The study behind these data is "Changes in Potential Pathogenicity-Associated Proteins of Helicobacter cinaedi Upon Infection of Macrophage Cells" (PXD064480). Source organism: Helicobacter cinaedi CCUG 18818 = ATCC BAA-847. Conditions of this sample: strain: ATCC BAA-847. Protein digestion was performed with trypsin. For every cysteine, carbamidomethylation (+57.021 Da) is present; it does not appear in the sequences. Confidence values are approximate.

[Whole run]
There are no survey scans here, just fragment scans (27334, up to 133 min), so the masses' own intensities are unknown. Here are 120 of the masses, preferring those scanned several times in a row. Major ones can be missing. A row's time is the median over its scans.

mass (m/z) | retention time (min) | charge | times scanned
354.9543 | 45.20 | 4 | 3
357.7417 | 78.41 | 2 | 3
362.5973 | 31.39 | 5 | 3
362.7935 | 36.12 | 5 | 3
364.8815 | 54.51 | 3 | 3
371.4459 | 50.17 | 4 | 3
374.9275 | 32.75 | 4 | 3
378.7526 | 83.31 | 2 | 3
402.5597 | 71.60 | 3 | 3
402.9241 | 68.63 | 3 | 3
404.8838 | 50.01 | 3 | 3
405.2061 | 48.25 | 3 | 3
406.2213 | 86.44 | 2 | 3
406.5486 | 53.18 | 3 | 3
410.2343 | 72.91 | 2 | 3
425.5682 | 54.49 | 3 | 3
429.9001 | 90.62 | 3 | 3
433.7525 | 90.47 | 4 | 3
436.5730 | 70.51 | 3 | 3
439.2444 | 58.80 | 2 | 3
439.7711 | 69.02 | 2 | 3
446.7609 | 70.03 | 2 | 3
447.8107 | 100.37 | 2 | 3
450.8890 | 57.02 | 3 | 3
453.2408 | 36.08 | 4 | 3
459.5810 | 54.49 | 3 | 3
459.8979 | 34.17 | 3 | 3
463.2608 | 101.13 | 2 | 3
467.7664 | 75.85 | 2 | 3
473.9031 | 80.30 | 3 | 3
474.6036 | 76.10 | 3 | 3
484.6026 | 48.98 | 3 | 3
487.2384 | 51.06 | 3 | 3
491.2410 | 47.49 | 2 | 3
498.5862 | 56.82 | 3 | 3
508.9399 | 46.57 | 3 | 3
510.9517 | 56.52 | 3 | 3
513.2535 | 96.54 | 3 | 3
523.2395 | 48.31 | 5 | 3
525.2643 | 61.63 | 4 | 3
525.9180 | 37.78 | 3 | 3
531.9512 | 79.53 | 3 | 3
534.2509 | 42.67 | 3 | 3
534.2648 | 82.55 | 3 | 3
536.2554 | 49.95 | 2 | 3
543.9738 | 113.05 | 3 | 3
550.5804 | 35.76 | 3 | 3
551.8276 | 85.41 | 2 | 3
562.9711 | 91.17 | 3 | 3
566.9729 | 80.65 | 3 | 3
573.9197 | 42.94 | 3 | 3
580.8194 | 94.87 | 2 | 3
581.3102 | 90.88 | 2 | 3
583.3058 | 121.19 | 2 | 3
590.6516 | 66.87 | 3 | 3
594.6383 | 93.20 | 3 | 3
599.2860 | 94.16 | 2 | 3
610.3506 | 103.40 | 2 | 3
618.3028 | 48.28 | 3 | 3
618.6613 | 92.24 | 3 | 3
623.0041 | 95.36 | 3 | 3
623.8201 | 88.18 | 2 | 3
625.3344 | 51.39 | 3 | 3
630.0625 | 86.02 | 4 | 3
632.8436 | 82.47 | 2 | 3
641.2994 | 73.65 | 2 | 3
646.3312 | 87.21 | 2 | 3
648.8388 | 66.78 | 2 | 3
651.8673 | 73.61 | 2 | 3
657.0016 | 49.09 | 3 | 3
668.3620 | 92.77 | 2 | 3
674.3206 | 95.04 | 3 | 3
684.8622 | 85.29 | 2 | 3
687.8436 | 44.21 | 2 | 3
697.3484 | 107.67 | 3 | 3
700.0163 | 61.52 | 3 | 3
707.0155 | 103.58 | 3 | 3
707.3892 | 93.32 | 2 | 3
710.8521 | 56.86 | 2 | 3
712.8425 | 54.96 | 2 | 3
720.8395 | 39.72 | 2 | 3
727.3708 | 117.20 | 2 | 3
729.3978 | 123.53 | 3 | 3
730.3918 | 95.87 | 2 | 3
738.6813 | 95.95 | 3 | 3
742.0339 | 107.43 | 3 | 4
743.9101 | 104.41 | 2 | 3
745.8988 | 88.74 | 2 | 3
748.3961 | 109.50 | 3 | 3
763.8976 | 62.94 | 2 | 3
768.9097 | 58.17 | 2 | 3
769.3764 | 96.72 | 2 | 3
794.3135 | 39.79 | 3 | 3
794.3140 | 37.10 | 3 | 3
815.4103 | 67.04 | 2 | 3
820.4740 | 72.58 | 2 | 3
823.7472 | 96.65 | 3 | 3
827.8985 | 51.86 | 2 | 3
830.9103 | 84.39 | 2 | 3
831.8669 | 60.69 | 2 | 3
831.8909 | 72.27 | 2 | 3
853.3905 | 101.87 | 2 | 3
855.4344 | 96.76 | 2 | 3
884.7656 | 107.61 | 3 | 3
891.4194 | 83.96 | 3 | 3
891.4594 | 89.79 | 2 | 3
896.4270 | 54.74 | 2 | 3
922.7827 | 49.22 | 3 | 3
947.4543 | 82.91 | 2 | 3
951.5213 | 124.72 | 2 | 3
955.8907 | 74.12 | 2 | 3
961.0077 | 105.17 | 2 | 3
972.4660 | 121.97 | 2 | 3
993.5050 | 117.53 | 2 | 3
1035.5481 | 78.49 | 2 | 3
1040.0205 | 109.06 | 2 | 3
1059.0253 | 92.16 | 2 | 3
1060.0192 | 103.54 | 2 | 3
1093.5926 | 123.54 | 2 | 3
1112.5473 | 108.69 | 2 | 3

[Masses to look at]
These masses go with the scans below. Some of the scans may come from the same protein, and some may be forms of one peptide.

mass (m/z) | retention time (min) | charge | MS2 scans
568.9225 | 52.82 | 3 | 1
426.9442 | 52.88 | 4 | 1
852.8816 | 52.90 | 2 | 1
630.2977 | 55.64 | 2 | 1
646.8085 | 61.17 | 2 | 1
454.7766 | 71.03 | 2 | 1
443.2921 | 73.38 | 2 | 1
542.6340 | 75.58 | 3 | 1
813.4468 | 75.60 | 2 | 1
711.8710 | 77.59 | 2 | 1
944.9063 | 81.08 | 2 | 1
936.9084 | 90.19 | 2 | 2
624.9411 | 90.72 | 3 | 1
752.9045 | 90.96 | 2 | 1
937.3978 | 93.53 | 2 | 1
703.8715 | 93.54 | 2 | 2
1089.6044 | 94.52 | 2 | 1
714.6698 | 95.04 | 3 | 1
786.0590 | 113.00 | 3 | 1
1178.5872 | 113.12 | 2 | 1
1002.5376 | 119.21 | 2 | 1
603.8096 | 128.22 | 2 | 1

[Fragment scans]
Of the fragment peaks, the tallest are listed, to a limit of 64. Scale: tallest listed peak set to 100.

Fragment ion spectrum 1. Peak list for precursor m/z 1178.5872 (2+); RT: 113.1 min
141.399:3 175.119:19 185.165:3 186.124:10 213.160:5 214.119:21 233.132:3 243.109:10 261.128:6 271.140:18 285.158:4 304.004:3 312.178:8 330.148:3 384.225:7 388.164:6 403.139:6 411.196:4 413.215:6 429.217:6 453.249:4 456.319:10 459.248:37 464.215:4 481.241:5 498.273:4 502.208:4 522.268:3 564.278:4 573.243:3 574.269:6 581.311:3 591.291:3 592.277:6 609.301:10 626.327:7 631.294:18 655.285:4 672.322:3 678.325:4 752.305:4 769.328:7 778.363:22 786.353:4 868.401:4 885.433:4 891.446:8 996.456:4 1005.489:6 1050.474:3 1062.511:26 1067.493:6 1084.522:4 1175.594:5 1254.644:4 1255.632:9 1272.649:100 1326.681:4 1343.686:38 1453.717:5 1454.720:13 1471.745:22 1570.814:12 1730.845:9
Fragment ions: y(1) (175.12); y(2) (312.18); y(3) (459.25); y(4) (574.27); y(5) (631.29); y(6) (778.36); y(7) (891.45); y(8) (1005.49); y(9) (1062.51); y(10) (1175.59); y(11) (1272.65); y(12) (1343.69); y(13) (1471.75); y(14) (1570.81); y(15) (1730.85); b(2) (214.12); b(3) (271.14); b(4) (384.23); b(5) (498.27); b(6) (626.33); b(7) (786.35); b(8) (885.43); b(10) (1084.52); y(11)-18 (1254.64); y(11)-17 (1255.63); y(13)-17 (1454.72); b(5)-17 (481.24); b(6)-17 (609.30); b(7)-17 (769.33); b(8)-17 (868.40); b(9)-17 (996.46); b(10)-17 (1067.49); a(2) (186.12); internal NQ (243.11); internal GLN (285.16); internal QCV (388.16); internal NQC (403.14); internal GLNQ (413.22); internal NQCV (502.21)
Likeliest peptide: NVGLNQCVQAPIGNIFGDFHR - 99%

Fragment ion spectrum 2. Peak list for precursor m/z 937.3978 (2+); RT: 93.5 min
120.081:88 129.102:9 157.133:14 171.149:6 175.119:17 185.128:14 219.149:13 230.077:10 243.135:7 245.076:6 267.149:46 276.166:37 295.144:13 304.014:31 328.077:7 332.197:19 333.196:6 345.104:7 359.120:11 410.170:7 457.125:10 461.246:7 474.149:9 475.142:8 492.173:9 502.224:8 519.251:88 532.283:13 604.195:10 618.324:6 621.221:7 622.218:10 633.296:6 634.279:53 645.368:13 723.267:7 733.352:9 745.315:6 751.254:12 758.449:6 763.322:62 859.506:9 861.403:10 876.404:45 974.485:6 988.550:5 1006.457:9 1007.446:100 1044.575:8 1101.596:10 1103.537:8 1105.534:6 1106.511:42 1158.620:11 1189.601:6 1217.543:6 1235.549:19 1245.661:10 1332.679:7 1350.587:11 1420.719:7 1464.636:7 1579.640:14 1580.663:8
Fragment ions: y(1) (175.12); y(2) (276.17); y(4) (519.25); y(5) (634.28); y(6) (763.32); y(7) (876.40); y(8) (1007.45); y(9) (1106.51); y(10) (1235.55); y(11) (1350.59); y(12) (1464.64); y(13) (1579.64); b(2) (295.14); b(3) (410.17); y(4)-17 (502.22); y(6)-18 (745.32); y(10)-18 (1217.54); b(5)-17 (622.22); b(6)-17 (751.25); a(2) (267.15); internal DN (230.08); internal IE (243.14); internal DE (245.08); internal DND (345.10); internal NDE (359.12); internal DNDE (474.15); internal FDND (492.17); immonium F (120.08)
Likeliest peptide: FFDNDEVMIEN(+0.98)NETR - 99%

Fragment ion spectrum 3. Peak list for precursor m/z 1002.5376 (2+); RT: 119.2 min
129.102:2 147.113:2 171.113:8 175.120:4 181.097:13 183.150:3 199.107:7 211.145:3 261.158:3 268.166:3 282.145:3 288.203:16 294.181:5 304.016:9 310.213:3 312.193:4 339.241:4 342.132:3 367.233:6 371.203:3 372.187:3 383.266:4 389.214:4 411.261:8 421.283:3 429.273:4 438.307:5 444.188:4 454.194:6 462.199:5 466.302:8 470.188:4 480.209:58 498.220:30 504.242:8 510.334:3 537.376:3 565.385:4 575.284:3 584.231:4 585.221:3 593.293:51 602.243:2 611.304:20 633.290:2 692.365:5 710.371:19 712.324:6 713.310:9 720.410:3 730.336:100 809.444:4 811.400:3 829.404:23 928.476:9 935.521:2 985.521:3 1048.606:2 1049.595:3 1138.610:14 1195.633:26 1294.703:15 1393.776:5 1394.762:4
Fragment ions: y(1) (147.11); y(2) (261.16); y(3) (389.21); y(4) (504.24); y(5) (633.29); y(6) (730.34); y(7) (829.40); y(8) (928.48); y(10) (1138.61); y(11) (1195.63); y(12) (1294.70); y(13) (1393.78); b(5) (498.22); b(6) (611.30); b(7) (710.37); b(8) (809.44); y(1)-18 (129.10); y(3)-18 (371.20); y(3)-17 (372.19); y(6)-18 (712.32); y(6)-17 (713.31); y(7)-18 (811.40); b(5)-18 (480.21); b(6)-18 (593.29); b(7)-18 (692.37); internal TP-28 (171.11); internal TP-18 (181.10); internal PI-28 (183.15); internal TP (199.11); internal PI (211.15); internal GPI (268.17); internal PTL-18 (294.18); internal PIV (310.21); internal PTL (312.19); internal PED (342.13); internal VGPI (367.23); internal PTLV (411.26); internal PEDQ (470.19); internal PEDQN (584.23)
Likeliest peptide: (-17.03)-QSTPTLVVGPIVVPEDQNK - 99%

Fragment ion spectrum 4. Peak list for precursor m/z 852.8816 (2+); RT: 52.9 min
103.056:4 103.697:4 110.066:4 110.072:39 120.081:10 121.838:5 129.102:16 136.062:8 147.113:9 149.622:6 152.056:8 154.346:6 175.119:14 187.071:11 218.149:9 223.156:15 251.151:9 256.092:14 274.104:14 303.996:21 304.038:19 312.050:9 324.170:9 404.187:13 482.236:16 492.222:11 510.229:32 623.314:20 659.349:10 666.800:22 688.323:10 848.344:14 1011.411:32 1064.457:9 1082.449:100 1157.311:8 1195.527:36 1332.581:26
Fragment ions: y(1) (175.12); y(4) (404.19); y(6) (688.32); y(7) (848.34); y(8) (1011.41); y(9) (1082.45); y(10) (1195.53); y(11) (1332.58); y(11)^2 (666.80); b(2) (187.07); b(3) (274.10); b(5) (510.23); b(6) (623.31); b(3)-18 (256.09); b(5)-18 (492.22); a(5) (482.24); internal HI-28 (223.16); internal HI (251.15); immonium H (110.07); immonium F (120.08)
Likeliest peptide: GESVHIAYCHFGGDR - 99%

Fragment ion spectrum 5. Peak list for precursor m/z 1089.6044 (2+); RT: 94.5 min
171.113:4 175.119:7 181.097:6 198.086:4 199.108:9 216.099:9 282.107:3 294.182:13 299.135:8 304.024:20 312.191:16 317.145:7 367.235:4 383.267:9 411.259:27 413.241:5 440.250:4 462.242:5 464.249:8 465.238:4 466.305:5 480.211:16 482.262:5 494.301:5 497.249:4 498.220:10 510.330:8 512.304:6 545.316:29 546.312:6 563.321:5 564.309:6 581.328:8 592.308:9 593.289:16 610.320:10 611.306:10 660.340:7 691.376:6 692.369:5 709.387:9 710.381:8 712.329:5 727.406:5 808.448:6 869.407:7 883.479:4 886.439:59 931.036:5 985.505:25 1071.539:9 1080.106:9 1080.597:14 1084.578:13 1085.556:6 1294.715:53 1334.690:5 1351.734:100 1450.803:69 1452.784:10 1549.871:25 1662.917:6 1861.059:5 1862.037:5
Fragment ions: y(1) (175.12); y(4) (545.32); y(5) (660.34); y(7) (886.44); y(8) (985.51); y(9) (1084.58); y(11) (1294.72); y(12) (1351.73); y(13) (1450.80); y(14) (1549.87); y(17) (1861.06); y(17)^2 (931.04); b(2) (216.10); b(3) (317.15); b(7) (727.41); y(7)-17 (869.41); b(2)-18 (198.09); b(3)-18 (299.14); b(5)-17 (498.22); b(6)-18 (610.32); b(6)-17 (611.31); b(7)-18 (709.39); b(7)-17 (710.38); b(8)-18 (808.45); p-18^2 (1080.11); p-17^2 (1080.60); internal TP-28 (171.11); internal TP-18 (181.10); internal TP (199.11); internal PTL-18 (294.18); internal PTL (312.19); internal VGPI (367.24); internal PTLV (411.26); internal TPTL (413.24); internal PTLVV (510.33); internal PEDQNK (712.33)
Likeliest peptide: QSTPTLVVGPIVVPEDQNKR isolated at M+1 - 99%

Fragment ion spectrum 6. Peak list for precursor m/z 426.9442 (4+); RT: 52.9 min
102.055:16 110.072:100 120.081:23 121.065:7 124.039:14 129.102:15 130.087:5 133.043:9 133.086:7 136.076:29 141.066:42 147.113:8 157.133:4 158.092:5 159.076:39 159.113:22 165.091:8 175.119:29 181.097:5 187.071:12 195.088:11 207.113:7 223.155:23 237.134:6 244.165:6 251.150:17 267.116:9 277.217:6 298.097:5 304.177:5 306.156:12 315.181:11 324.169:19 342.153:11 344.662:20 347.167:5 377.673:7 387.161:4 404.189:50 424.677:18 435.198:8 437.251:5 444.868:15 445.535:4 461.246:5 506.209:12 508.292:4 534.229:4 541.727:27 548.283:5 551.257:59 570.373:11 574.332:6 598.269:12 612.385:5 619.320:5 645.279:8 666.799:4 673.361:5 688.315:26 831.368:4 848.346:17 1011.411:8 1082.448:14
Same neutral mass as scan 4, in a different charge state and at about the same time. Recurring here: scan 4's b(2), y(1), y(4), y(6), y(7), y(8), y(9) and y(11)^2.
Fragment ions: y(1) (175.12); y(3) (347.17); y(4) (404.19); y(5) (551.26); y(6) (688.32); y(6)^2 (344.66); y(7) (848.35); y(7)^2 (424.68); y(8) (1011.41); y(8)^2 (506.21); y(9) (1082.45); y(9)^2 (541.73); y(10)^2 (598.27); y(11)^2 (666.80); y(11)^3 (444.87); b(2) (187.07); y(1)-17 (158.09); y(4)-17 (387.16); y(5)-17 (534.23); a(2) (159.08); internal HI-28 (223.16); internal VH (237.13); internal HI (251.15); internal CH (298.10); internal SVH-18 (306.16); internal SVH (324.17); internal HFG (342.15); internal SVHI (437.25); immonium E (102.06); immonium H (110.07); immonium F (120.08); immonium C(cam) (133.04); immonium Y (136.08)
Likeliest peptide: GESVHIAYCHFGGDR - 99%

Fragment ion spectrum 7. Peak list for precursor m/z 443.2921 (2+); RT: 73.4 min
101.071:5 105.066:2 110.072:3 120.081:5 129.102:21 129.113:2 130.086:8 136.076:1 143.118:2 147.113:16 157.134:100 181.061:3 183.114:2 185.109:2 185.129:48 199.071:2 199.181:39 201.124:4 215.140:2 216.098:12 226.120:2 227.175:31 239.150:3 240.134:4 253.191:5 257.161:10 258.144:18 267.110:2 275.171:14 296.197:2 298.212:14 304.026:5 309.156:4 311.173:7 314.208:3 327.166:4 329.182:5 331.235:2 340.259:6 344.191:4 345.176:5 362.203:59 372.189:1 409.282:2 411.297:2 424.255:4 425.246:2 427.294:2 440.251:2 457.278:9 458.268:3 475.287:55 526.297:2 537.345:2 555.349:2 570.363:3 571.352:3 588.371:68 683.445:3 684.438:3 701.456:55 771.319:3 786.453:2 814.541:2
Fragment ions: y(1) (147.11); y(2) (275.17); y(3) (362.20); y(4) (475.29); y(5) (588.37); y(6) (701.46); y(7) (814.54); b(2) (185.13); b(3) (298.21); b(4) (411.30); y(1)-18 (129.10); y(1)-17 (130.09); y(2)-18 (257.16); y(2)-17 (258.14); y(3)-18 (344.19); y(3)-17 (345.18); y(4)-18 (457.28); y(5)-18 (570.36); y(6)-18 (683.45); a(2) (157.13); internal LS-18 (183.11); internal LI-28 (199.18); internal LS (201.12); internal SQ (216.10); internal LI (227.18); internal LLS-18 (296.20); internal LSQ-18 (311.17); internal LLS (314.21); internal LSQ (329.18); internal LIL (340.26); internal ILLS (427.29); immonium Q (101.07)
Likeliest peptide: ALILLSQK - 99%

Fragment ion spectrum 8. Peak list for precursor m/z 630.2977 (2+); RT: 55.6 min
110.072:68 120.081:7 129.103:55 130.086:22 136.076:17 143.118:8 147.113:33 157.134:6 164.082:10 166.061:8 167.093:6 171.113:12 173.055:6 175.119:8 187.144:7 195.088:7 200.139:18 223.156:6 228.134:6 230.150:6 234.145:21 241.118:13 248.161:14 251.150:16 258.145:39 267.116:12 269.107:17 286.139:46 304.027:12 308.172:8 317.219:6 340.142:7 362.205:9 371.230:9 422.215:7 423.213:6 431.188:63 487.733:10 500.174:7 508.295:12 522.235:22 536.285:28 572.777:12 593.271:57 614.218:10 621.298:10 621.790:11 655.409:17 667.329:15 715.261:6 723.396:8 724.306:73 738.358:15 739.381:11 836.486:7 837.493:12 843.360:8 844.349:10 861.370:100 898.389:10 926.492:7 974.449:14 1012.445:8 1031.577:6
Fragment ions: y(1) (147.11); y(2) (248.16); y(3) (362.21); y(4) (522.24); y(5) (593.27); y(6) (724.31); y(7) (861.37); y(7)^2 (431.19); y(8) (974.45); y(8)^2 (487.73); y(10)^2 (572.78); b(2) (173.06); b(3) (286.14); b(5) (536.29); b(6) (667.33); b(7) (738.36); b(8) (898.39); b(9) (1012.45); y(1)-18 (129.10); y(1)-17 (130.09); y(2)-18 (230.15); y(7)-18 (843.36); y(7)-17 (844.35); a(3) (258.15); p-18^2 (621.30); p-17^2 (621.79); internal GL-28 (143.12); internal GL (171.11); internal IH-28 (223.16); internal IH (251.15); internal HM (269.11); internal HMA (340.14); internal HMAC (500.17); immonium H (110.07)
Likeliest peptide: N(+0.98)GLIHMACNTK - 99%

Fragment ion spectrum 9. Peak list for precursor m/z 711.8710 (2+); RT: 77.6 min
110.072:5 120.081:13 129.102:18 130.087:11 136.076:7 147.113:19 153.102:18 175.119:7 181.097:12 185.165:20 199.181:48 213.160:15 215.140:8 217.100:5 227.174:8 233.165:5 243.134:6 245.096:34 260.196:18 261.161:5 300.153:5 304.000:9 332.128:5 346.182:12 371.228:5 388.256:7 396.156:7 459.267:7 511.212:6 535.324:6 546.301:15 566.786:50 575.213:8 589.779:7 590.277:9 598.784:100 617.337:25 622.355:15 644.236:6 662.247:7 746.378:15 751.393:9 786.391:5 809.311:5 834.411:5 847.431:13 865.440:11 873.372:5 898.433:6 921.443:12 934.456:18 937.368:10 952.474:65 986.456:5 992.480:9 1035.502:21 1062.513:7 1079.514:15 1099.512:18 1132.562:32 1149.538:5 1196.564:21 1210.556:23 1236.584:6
Fragment ions: y(1) (147.11); y(2) (260.20); y(3) (388.26); y(4) (535.32); y(5) (622.36); y(6) (751.39); y(7) (865.44); y(8) (952.47); y(9) (1099.51); y(10) (1196.56); y(10)^2 (598.78); b(2) (227.17); y(1)-18 (129.10); y(1)-17 (130.09); y(3)-17 (371.23); y(7)-18 (847.43); y(8)-18 (934.46); y(10)-64 (1132.56); y(10)-64^2 (566.79); y(10)-18^2 (589.78); a(2) (199.18); internal PM(+15.99)-28 (217.10); internal PM(+15.99) (245.10); internal PM(+15.99)S (332.13); internal PM(+15.99)SNE (575.21); internal PM(+15.99)SNES (662.25); immonium F (120.08); y(10)-18^2 iso1 (590.28)
Likeliest peptide: LIPM(+15.99)SNESFQLK - 99%
Likely co-fragmented peptide: IEGSTQGLISSGASTEASIGNR (3+), giving y(1) (175.12); b(2) (243.13); b(3) (300.15); y(3) (346.18); y(4) (459.27); y(5) (546.30); y(6) (617.34); y(7) (746.38); y(11) (1062.51); y(13) (1236.58)

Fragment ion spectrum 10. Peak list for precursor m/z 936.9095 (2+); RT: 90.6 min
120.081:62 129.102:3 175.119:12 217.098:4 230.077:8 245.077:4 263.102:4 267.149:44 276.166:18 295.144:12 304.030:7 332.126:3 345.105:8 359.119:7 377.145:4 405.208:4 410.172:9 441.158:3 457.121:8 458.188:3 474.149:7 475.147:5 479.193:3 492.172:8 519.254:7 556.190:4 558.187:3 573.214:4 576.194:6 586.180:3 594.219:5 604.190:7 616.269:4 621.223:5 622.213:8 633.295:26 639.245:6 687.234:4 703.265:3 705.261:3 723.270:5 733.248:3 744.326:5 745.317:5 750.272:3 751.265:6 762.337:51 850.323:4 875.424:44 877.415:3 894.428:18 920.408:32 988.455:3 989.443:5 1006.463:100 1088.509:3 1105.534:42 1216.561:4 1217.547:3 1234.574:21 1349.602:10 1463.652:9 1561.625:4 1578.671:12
Compared with scan 2, this peptide measures about 0.98 Da lighter. The peaks in common include that scan's b(2), b(3), y(1), y(2) and y(4). Shifted by that mass: scan 2's y(5) to 633.30, y(6) to 762.34, y(7) to 875.42, y(8) to 1006.46, y(9) to 1105.53.
Fragment ions: y(1) (175.12); y(2) (276.17); y(3) (405.21); y(4) (519.25); y(5) (633.30); y(6) (762.34); y(7) (875.42); y(8) (1006.46); y(9) (1105.53); y(10) (1234.57); y(11) (1349.60); y(12) (1463.65); y(13) (1578.67); b(2) (295.14); b(3) (410.17); b(5) (639.25); y(5)-17 (616.27); y(6)-18 (744.33); y(6)-17 (745.32); y(8)-18 (988.46); y(8)-17 (989.44); y(9)-17 (1088.51); y(10)-18 (1216.56); y(10)-17 (1217.55); b(5)-17 (622.21); b(6)-18 (750.27); b(6)-17 (751.27); b(7)-17 (850.32); a(2) (267.15); internal DN (230.08); internal DE (245.08); internal FD (263.10); internal DND (345.11); internal NDE (359.12); internal FDN (377.15); internal NDEV (458.19); internal DNDE (474.15); internal FDND (492.17); immonium F (120.08)
Likeliest peptide: FFDNDEVMIENNETR - 99%

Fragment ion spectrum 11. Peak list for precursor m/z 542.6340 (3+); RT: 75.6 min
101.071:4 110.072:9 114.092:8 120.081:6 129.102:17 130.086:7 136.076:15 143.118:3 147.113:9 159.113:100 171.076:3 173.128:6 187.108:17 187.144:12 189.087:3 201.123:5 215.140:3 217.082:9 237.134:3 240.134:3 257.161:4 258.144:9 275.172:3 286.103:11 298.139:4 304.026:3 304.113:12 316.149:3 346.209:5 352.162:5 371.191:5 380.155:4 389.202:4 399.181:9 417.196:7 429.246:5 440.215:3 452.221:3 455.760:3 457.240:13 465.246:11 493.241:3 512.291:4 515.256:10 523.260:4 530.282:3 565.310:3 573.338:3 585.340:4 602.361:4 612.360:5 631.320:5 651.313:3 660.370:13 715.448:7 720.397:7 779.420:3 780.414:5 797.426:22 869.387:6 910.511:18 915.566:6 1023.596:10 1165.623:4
Fragment ions: y(1) (147.11); y(2) (275.17); y(3) (346.21); y(5) (573.34); y(6) (660.37); y(7) (797.43); y(8) (910.51); y(8)^2 (455.76); y(9) (1023.60); y(11)^2 (612.36); y(13)^2 (720.40); b(2) (187.11); y(1)-18 (129.10); y(1)-17 (130.09); y(2)-18 (257.16); y(2)-17 (258.14); y(7)-18 (779.42); a(2) (159.11); internal VT-28 (173.13); internal TD-28 (189.09); internal VT (201.12); internal TD (217.08); internal TDS-18 (286.10); internal VTD-18 (298.14); internal TDS (304.11); internal VTD (316.15); internal TDSI (417.20); immonium Q (101.07); immonium H (110.07)
Likeliest peptide: SVTDSIILHSNLAQK - 99%

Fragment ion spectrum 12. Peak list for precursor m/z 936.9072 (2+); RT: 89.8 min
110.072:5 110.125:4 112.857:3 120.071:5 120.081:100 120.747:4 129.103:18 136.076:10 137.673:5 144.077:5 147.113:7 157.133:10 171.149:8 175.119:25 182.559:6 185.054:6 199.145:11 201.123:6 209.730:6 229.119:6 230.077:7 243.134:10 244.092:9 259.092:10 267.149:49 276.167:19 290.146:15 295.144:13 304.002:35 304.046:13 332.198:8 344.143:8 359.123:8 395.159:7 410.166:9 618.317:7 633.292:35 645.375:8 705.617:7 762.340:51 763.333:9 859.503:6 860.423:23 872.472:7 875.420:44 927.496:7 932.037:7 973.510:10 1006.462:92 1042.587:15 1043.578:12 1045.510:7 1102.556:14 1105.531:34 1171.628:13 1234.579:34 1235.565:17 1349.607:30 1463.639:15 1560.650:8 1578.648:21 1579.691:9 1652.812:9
The same precursor as scan 10. Shared peaks include scan 10's y(6), y(7), y(8), y(9), y(10), y(11), y(12) and y(13).
Fragment ions: y(1) (175.12); y(2) (276.17); y(5) (633.29); y(6) (762.34); y(7) (875.42); y(8) (1006.46); y(9) (1105.53); y(10) (1234.58); y(11) (1349.61); y(12) (1463.64); y(13) (1578.65); b(2) (295.14); b(3) (410.17); y(13)-18 (1560.65); a(2) (267.15); internal EV-28 (201.12); internal EV (229.12); internal DN (230.08); internal IE (243.13); internal EN (244.09); internal DEV (344.14); internal NDE (359.12); immonium F (120.08)
Likeliest peptide: FFDNDEVMIENNETR - 99%

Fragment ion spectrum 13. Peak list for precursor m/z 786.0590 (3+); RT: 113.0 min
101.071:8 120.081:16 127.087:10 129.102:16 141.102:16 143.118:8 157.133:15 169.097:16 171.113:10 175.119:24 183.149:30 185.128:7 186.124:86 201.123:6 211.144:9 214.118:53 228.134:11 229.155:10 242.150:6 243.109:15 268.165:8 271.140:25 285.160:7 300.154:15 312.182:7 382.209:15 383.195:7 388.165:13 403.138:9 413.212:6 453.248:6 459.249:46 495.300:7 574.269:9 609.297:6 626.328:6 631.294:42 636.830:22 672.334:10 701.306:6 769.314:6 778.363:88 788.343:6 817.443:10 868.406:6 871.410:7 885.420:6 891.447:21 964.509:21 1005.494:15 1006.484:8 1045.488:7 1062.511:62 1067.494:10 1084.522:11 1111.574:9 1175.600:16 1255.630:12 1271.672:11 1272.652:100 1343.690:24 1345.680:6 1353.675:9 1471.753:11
Same neutral mass as scan 1, in a different charge state and at about the same time. The peaks in common include scan 1's y(6), y(7), y(8), y(9), y(10), y(11), y(12) and y(13).
Fragment ions: y(1) (175.12); y(2) (312.18); y(3) (459.25); y(4) (574.27); y(5) (631.29); y(6) (778.36); y(7) (891.45); y(8) (1005.49); y(9) (1062.51); y(10) (1175.60); y(11) (1272.65); y(11)^2 (636.83); y(12) (1343.69); y(13) (1471.75); b(2) (214.12); b(3) (271.14); b(6) (626.33); b(8) (885.42); b(10) (1084.52); y(9)-17 (1045.49); y(11)-17 (1255.63); b(6)-17 (609.30); b(8)-17 (868.41); b(10)-17 (1067.49); a(2) (186.12); internal AP-28 (141.10); internal GL-28 (143.12); internal AP (169.10); internal GL (171.11); internal PI-28 (183.15); internal PI (211.14); internal LN (228.13); internal NQ (243.11); internal PIG (268.17); internal PIGN (382.21); internal QCV (388.17); internal NQC (403.14); internal GLNQ (413.21); immonium Q (101.07); immonium F (120.08)
Likeliest peptide: NVGLNQCVQAPIGNIFGDFHR - 99%

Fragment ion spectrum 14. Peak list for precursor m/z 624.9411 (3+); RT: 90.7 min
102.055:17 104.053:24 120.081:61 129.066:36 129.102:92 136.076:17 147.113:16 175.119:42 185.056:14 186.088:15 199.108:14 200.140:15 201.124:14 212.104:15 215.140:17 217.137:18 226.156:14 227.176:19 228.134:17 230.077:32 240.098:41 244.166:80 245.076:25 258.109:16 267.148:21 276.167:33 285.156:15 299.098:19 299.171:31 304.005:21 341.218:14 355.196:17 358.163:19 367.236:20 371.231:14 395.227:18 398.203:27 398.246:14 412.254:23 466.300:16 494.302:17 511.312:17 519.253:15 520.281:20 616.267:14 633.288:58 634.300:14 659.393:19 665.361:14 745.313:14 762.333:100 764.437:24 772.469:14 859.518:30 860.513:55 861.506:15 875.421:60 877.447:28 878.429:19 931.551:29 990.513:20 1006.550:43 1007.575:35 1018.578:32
Same neutral mass as scan 12, at another charge. Recurring here: scan 12's y(1), y(2), y(5), y(6) and y(7).
Fragment ions: y(1) (175.12); y(2) (276.17); y(4) (519.25); y(5) (633.29); y(6) (762.33); y(7) (875.42); y(5)-17 (616.27); y(6)-17 (745.31); a(2) (267.15); immonium E (102.06); immonium M (104.05); immonium F (120.08)
Likeliest peptide: FFDNDEVMIENNETR - 90%

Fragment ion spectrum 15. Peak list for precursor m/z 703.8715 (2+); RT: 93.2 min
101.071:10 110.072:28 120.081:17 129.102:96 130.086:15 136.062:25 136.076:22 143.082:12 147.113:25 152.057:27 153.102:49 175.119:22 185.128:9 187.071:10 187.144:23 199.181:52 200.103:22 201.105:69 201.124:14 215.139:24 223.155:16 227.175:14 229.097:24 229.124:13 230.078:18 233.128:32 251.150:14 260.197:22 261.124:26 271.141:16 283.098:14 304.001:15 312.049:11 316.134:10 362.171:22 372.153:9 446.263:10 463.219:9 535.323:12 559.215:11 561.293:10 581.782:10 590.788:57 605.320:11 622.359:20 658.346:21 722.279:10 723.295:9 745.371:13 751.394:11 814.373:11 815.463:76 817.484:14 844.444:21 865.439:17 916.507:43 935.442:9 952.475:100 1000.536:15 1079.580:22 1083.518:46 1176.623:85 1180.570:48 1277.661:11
Relative to scan 9, the neutral mass is about 16.00 Da lighter. Shared peaks include scan 9's b(2), y(1), y(2), y(4), y(5), y(6), y(7) and y(8). Shifted by that mass, divided by the ion's charge: that scan's y(9) to 1083.52, y(10) to 1180.57, y(10)^2 to 590.79.
Fragment ions: y(1) (147.11); y(2) (260.20); y(4) (535.32); y(5) (622.36); y(6) (751.39); y(7) (865.44); y(8) (952.48); y(9) (1083.52); y(10) (1180.57); y(10)^2 (590.79); b(2) (227.18); y(1)-18 (129.10); y(1)-17 (130.09); y(8)-17 (935.44); y(10)-18^2 (581.78); a(2) (199.18); internal PMS (316.13); internal PMSNE (559.22); immonium Q (101.07); immonium F (120.08)
Likeliest peptide: LIPMSNESFQLK - 99%

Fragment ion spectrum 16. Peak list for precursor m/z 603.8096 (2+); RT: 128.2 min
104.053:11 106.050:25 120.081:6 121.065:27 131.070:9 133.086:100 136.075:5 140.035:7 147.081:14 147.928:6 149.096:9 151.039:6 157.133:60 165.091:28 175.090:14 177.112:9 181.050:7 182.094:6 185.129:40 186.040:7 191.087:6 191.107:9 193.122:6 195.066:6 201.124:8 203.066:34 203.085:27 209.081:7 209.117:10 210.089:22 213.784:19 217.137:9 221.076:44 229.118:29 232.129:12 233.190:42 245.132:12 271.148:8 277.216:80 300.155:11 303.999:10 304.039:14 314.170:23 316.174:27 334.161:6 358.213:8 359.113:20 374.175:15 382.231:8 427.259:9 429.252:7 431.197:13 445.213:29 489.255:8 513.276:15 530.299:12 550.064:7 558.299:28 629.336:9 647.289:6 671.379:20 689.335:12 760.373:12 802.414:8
Fragment ions: y(1) (106.05); y(2) (221.08); y(3) (334.16); b(2) (185.13); b(3) (314.17); b(4) (445.21); b(5) (558.30); b(6) (671.38); b(7) (802.41); y(2)-18 (203.07); a(2) (157.13); a(5) (530.30); internal ALD (300.16); internal MLI (358.21); internal LEM (374.18); internal LIMA (429.25); internal MALD (431.20); internal MLIM (489.26); immonium M (104.05)
Likeliest peptide: ALEMLIMALDS - 99%

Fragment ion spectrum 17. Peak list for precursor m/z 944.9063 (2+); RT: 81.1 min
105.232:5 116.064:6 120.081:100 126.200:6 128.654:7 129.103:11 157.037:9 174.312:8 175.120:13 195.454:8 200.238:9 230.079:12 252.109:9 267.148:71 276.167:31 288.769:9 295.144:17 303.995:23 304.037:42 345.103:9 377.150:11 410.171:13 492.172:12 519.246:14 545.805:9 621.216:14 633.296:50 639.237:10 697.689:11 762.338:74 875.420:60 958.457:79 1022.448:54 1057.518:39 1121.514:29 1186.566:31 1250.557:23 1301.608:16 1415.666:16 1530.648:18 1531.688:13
Against scan 10, the neutral mass is about 15.99 Da heavier. Recurring here: that scan's b(3), b(5), y(1), y(2), y(4), y(5), y(6) and y(7). Moved by the same mass: scan 10's y(8) to 1022.45, y(9) to 1121.51, y(10) to 1250.56.
Fragment ions: y(1) (175.12); y(2) (276.17); y(4) (519.25); y(5) (633.30); y(6) (762.34); y(7) (875.42); y(8) (1022.45); y(9) (1121.51); y(10) (1250.56); b(2) (295.14); b(3) (410.17); b(5) (639.24); y(8)-64 (958.46); y(10)-64 (1186.57); a(2) (267.15); internal DND (345.10); internal FDND (492.17); immonium F (120.08)
Likeliest peptide: FFDNDEVM(+15.99)IENNETR - 99%

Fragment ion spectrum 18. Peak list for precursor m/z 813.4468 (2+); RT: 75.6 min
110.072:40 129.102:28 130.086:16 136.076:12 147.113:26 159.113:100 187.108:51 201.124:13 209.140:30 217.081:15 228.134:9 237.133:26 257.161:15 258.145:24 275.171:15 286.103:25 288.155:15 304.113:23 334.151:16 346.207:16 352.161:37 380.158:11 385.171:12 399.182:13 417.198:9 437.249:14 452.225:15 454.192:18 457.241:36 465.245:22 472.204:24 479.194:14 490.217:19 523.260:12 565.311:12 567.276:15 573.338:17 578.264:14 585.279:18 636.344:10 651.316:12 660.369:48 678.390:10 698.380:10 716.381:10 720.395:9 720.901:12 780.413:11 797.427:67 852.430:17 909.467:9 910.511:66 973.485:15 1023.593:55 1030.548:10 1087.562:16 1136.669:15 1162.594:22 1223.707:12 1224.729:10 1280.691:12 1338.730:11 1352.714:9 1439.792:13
The same neutral mass as scan 11, in a different charge state and at about the same time. The peaks in common include scan 11's y(2), y(3), y(5), y(6), y(7), y(8), y(9) and y(13)^2.
Fragment ions: y(1) (147.11); y(2) (275.17); y(3) (346.21); y(5) (573.34); y(6) (660.37); y(7) (797.43); y(8) (910.51); y(9) (1023.59); y(10) (1136.67); y(11) (1223.71); y(12) (1338.73); y(13) (1439.79); y(13)^2 (720.40); b(2) (187.11); b(3) (288.16); b(5) (490.22); b(7) (716.38); b(12) (1280.69); y(1)-18 (129.10); y(1)-17 (130.09); y(2)-18 (257.16); y(2)-17 (258.15); b(4)-18 (385.17); b(5)-18 (472.20); b(6)-18 (585.28); b(7)-18 (698.38); a(2) (159.11); internal VT (201.12); internal TD (217.08); internal NL (228.13); internal TDS-18 (286.10); internal TDS (304.11); internal TDSI (417.20); internal LHSN (452.23); immonium H (110.07); y(13)^2 iso1 (720.90)
Likeliest peptide: SVTDSIILHSNLAQK - 99%

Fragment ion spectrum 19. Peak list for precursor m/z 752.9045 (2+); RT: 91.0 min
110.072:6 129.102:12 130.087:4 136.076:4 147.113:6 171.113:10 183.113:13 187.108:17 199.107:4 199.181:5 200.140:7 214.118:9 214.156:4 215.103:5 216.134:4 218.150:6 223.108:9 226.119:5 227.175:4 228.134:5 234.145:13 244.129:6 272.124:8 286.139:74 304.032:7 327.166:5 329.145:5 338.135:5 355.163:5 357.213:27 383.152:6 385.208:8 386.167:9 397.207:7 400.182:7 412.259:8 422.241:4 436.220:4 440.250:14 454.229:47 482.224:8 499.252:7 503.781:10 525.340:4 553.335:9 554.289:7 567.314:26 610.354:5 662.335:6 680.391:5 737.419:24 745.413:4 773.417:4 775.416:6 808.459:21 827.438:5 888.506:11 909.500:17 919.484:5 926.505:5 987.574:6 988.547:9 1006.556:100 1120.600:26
Fragment ions: y(1) (147.11); y(2) (234.15); y(3) (397.21); y(4) (454.23); y(5) (567.31); y(6) (680.39); y(7) (737.42); y(8) (808.46); y(9) (909.50); y(10) (1006.56); y(10)^2 (503.78); y(11) (1120.60); b(2) (171.11); b(3) (286.14); b(4) (385.21); b(5) (499.25); y(1)-18 (129.10); y(1)-17 (130.09); y(2)-18 (216.13); y(4)-18 (436.22); y(10)-18 (988.55); b(5)-17 (482.22); a(4) (357.21); internal DV-28 (187.11); internal PT (199.11); internal LI-28 (199.18); internal VN (214.12); internal DV (215.10); internal LI (227.18); internal GDV (272.12); internal PTAG (327.17); internal DVN (329.15); internal GDVN (386.17); internal PTAGL (440.25); internal PTAGLI (553.34); immonium Y (136.08)
Likeliest peptide: IGDVNPTAGLIGYSK - 99%
Likely co-fragmented peptide: KDFQVILDESLAK (2+), giving y(2) (218.15); b(2) (244.13); y(6) (662.34); y(7) (775.42); y(8) (888.51); y(9) (987.57)

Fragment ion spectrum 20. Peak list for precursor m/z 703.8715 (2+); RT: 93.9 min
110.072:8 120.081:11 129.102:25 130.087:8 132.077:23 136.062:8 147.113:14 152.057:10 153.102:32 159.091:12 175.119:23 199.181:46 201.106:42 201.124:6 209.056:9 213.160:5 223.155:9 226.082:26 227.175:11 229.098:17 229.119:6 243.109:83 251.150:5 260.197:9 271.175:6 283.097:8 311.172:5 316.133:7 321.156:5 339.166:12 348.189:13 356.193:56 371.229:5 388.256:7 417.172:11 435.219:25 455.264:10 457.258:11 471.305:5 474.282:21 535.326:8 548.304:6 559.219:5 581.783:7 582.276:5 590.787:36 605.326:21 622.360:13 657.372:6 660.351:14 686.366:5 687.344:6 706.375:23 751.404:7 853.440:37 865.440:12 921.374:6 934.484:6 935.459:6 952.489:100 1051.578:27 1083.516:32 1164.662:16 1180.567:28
The same precursor as scan 15. The peaks in common include that scan's y(2), y(4), y(5), y(6), y(7), y(9), y(10) and y(10)^2.
Fragment ions: y(1) (147.11); y(2) (260.20); y(3) (388.26); y(4) (535.33); y(5) (622.36); y(6) (751.40); y(7) (865.44); y(9) (1083.52); y(10) (1180.57); y(10)^2 (590.79); b(2) (227.18); y(1)-18 (129.10); y(1)-17 (130.09); y(3)-17 (371.23); y(5)-17 (605.33); y(10)-18^2 (581.78); y(10)-17^2 (582.28); a(2) (199.18); internal PMS (316.13); internal PMSNE (559.22); immonium F (120.08)
Likeliest peptide: LIPMSNESFQLK - 99%
Likely co-fragmented peptide: NQLVVFTGLSGSGK (2+), giving b(2) (243.11); y(4) (348.19); b(3) (356.19); y(5) (435.22); b(4) (455.26); y(6) (548.30); y(8) (706.38); y(9) (853.44); y(11) (1051.58); y(12) (1164.66)

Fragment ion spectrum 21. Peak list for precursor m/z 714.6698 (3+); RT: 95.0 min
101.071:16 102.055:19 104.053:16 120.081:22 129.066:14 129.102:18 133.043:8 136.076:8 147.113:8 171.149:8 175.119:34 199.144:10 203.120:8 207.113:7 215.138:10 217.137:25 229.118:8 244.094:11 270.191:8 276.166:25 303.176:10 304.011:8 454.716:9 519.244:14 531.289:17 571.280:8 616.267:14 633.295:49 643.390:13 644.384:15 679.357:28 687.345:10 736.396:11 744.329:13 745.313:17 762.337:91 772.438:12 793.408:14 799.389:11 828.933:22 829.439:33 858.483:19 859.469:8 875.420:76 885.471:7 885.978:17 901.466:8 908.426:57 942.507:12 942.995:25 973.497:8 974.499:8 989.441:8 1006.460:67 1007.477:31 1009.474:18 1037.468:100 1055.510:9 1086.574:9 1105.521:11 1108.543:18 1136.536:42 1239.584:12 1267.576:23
Compared with scan 10, this peptide measures about 269.18 Da heavier. The peaks in common include that scan's y(1), y(2), y(5), y(6), y(7), y(8) and y(9). Moved by the same mass: that scan's b(3) to 679.36 (b(5) here), b(5) to 908.43 (b(7) here).
Fragment ions: y(1) (175.12); y(2) (276.17); y(5) (633.30); y(6) (762.34); y(7) (875.42); y(8) (1006.46); y(9) (1105.52); b(2) (270.19); b(5) (679.36); b(7) (908.43); b(7)^2 (454.72); b(8) (1037.47); b(9) (1136.54); b(10) (1267.58); y(5)-17 (616.27); y(6)-18 (744.33); y(6)-17 (745.31); y(8)-17 (989.44); a(8) (1009.47); a(9) (1108.54); a(10) (1239.58); internal EV (229.12); internal EN (244.09); immonium E (102.06); immonium M (104.05); immonium F (120.08)
Likeliest peptide: LRFFDNDEVMIENNETR - 99%

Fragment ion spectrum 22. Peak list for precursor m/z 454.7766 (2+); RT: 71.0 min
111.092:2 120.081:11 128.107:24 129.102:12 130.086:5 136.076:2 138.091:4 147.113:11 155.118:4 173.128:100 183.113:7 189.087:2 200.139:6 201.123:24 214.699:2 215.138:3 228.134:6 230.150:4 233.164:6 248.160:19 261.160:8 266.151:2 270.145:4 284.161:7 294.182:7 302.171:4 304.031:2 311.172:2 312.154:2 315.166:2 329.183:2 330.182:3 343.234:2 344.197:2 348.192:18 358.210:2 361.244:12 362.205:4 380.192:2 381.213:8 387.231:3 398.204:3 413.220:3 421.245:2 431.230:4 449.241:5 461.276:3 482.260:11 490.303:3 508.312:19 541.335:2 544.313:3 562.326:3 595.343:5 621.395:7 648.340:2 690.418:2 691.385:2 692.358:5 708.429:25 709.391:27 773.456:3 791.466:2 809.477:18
Fragment ions: y(1) (147.11); y(2) (248.16); y(3) (361.24); y(4) (508.31); y(5) (621.40); y(6) (708.43); y(7) (809.48); b(2) (201.12); y(1)-18 (129.10); y(1)-17 (130.09); y(2)-18 (230.15); y(3)-18 (343.23); y(4)-18 (490.30); y(6)-18 (690.42); y(7)-18 (791.47); b(2)-18 (183.11); b(3)-18 (270.15); a(2) (173.13); internal TS (189.09); internal LT (215.14); internal IF-28 (233.16); internal IF (261.16); internal TSI-18 (284.16); internal TSI (302.17); internal SIF-18 (330.18); internal FLT-18 (344.20); internal SIF (348.19); internal FLT (362.21); internal TSIF (449.24); internal SIFL (461.28); immonium F (120.08)
Likeliest peptide: VTSIFLTK - 99%
Likely co-fragmented peptide: SINLTSFK (2+), giving y(2) (294.18); b(3) (315.17); y(3) (381.21); y(4) (482.26); y(5) (595.34); y(6) (709.39)

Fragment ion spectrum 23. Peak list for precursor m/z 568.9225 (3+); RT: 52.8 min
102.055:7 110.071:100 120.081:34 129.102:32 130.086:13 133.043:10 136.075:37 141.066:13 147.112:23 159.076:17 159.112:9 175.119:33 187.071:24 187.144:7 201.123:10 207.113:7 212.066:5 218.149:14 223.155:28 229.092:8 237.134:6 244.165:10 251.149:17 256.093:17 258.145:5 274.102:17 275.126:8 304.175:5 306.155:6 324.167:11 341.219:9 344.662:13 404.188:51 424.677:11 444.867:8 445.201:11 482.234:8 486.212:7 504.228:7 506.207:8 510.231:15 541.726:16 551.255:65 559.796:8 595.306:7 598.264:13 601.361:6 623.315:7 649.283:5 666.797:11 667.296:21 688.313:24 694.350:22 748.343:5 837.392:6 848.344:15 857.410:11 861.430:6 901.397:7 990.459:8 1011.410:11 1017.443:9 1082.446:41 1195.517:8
The same neutral mass as scan 6, in a different charge state and at about the same time. Recurring here: scan 6's y(7), y(7)^2, y(8), y(8)^2, y(9), y(9)^2, y(10)^2 and y(11)^2.
Fragment ions: y(1) (175.12); y(4) (404.19); y(5) (551.26); y(6) (688.31); y(6)^2 (344.66); y(7) (848.34); y(7)^2 (424.68); y(8) (1011.41); y(8)^2 (506.21); y(9) (1082.45); y(9)^2 (541.73); y(10) (1195.52); y(10)^2 (598.26); y(11)^2 (666.80); b(2) (187.07); b(3) (274.10); b(5) (510.23); b(6) (623.32); b(7) (694.35); b(8) (857.41); b(9) (1017.44); b(3)-18 (256.09); a(2) (159.08); a(5) (482.23); internal HI-28 (223.16); internal VH (237.13); internal HI (251.15); internal SVH-18 (306.16); internal SVH (324.17); immonium E (102.06); immonium H (110.07); immonium F (120.08); immonium C(cam) (133.04); immonium Y (136.08)
Likeliest peptide: GESVHIAYCHFGGDR - 99%

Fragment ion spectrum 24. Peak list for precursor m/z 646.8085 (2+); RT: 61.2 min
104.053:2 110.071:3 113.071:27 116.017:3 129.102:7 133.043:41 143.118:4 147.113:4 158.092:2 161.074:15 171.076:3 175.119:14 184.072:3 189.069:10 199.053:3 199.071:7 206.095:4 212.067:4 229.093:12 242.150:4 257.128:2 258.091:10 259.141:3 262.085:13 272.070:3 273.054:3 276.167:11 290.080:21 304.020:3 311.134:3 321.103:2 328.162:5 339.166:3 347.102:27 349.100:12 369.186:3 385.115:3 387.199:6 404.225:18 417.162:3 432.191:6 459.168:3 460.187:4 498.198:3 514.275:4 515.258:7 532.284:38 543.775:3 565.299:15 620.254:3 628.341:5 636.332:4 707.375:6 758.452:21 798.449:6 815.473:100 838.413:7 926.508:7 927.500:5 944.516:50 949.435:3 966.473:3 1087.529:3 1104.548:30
Fragment ions: y(1) (175.12); y(2) (276.17); y(3) (404.23); y(4) (532.28); y(6) (758.45); y(7) (815.47); y(8) (944.52); y(9) (1104.55); b(2) (189.07); b(3) (349.10); y(1)-17 (158.09); y(2)-17 (259.14); y(3)-17 (387.20); y(4)-18 (514.28); y(4)-17 (515.26); y(5)-17 (628.34); y(7)-17 (798.45); y(8)-18 (926.51); y(9)-17 (1087.53); y(9)-18^2 (543.78); a(2) (161.07); a(3) (321.10); internal LQ (242.15); internal CE-28 (262.09); internal CE-18 (272.07); internal CE (290.08); internal CEG (347.10); internal CEGI (460.19); immonium M (104.05); immonium C(cam) (133.04)
Likeliest peptide: GMCEGILQQTR - 99%
Likely co-fragmented peptide: NNVQMAAPSFSK (2+), giving y(1) (147.11); b(2) (229.09); b(3) (328.16); y(5) (565.30); y(6) (636.33); y(7) (707.38); y(8) (838.41); y(9) (966.47)

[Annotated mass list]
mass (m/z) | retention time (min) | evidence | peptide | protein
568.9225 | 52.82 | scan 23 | GESVHIAYCHFGGDR | Competence/damage-inducible domain protein CinA (A0AAI8MKW9)
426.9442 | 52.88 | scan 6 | GESVHIAYCHFGGDR | Competence/damage-inducible domain protein CinA (A0AAI8MKW9)
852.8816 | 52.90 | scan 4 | GESVHIAYCHFGGDR | Competence/damage-inducible domain protein CinA (A0AAI8MKW9)
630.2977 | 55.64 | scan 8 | N(+0.98)GLIHMACNTK | Cytolethal distending toxin subunit A (A0AAI8MLM7)
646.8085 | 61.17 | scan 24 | GMCEGILQQTR | Competence/damage-inducible domain protein CinA (A0AAI8MKW9)
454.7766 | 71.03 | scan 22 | VTSIFLTK | Cytolethal distending toxin subunit A (A0AAI8MLM7)
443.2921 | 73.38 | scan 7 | ALILLSQK | Competence/damage-inducible domain protein CinA (A0AAI8MKW9)
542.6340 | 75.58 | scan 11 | SVTDSIILHSNLAQK | Competence/damage-inducible domain protein CinA (A0AAI8MKW9)
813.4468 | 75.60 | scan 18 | SVTDSIILHSNLAQK | Competence/damage-inducible domain protein CinA (A0AAI8MKW9)
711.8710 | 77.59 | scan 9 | LIPM(+15.99)SNESFQLK | Cytolethal distending toxin subunit A (A0AAI8MLM7)
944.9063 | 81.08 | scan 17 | FFDNDEVM(+15.99)IENNETR | Cytolethal distending toxin subunit A (A0AAI8MLM7)
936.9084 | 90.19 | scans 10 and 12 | FFDNDEVMIENNETR | Cytolethal distending toxin subunit A (A0AAI8MLM7)
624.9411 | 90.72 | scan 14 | FFDNDEVMIENNETR | Cytolethal distending toxin subunit A (A0AAI8MLM7)
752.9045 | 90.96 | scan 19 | IGDVNPTAGLIGYSK | Cytolethal distending toxin subunit A (A0AAI8MLM7)
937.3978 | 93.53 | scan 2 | FFDNDEVMIEN(+0.98)NETR | Cytolethal distending toxin subunit A (A0AAI8MLM7)
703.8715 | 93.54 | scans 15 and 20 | LIPMSNESFQLK | Cytolethal distending toxin subunit A (A0AAI8MLM7)
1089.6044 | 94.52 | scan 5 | QSTPTLVVGPIVVPEDQNKR isolated at M+1 | Cytolethal distending toxin subunit A (A0AAI8MLM7)
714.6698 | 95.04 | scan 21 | LRFFDNDEVMIENNETR | Cytolethal distending toxin subunit A (A0AAI8MLM7)
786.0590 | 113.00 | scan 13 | NVGLNQCVQAPIGNIFGDFHR | Cytolethal distending toxin subunit A (A0AAI8MLM7)
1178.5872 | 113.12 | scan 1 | NVGLNQCVQAPIGNIFGDFHR | Cytolethal distending toxin subunit A (A0AAI8MLM7)
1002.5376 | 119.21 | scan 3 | (-17.03)-QSTPTLVVGPIVVPEDQNK | Cytolethal distending toxin subunit A (A0AAI8MLM7)
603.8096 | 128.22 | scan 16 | ALEMLIMALDS | Competence/damage-inducible domain protein CinA (A0AAI8MKW9)

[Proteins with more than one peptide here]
- Scans 1, 2, 3, 5, 8, 9, 10, 12, 13, 14, 15, 17, 19, 20, 21 and 22: 9 peptides of Cytolethal distending toxin subunit A (HCBAA847_0732, A0AAI8MLM7). These scans cover residues 24-38, 55-74, 163-179, 187-197 and 205-245 of its 275 residues.
- Scans 4, 6, 7, 11, 16, 18, 23 and 24: 5 peptides of Competence/damage-inducible domain protein CinA (HCBAA847_0204, A0AAI8MKW9). These scans cover residues 5-27, 92-102, 135-149 and 160-170 of its 170 residues.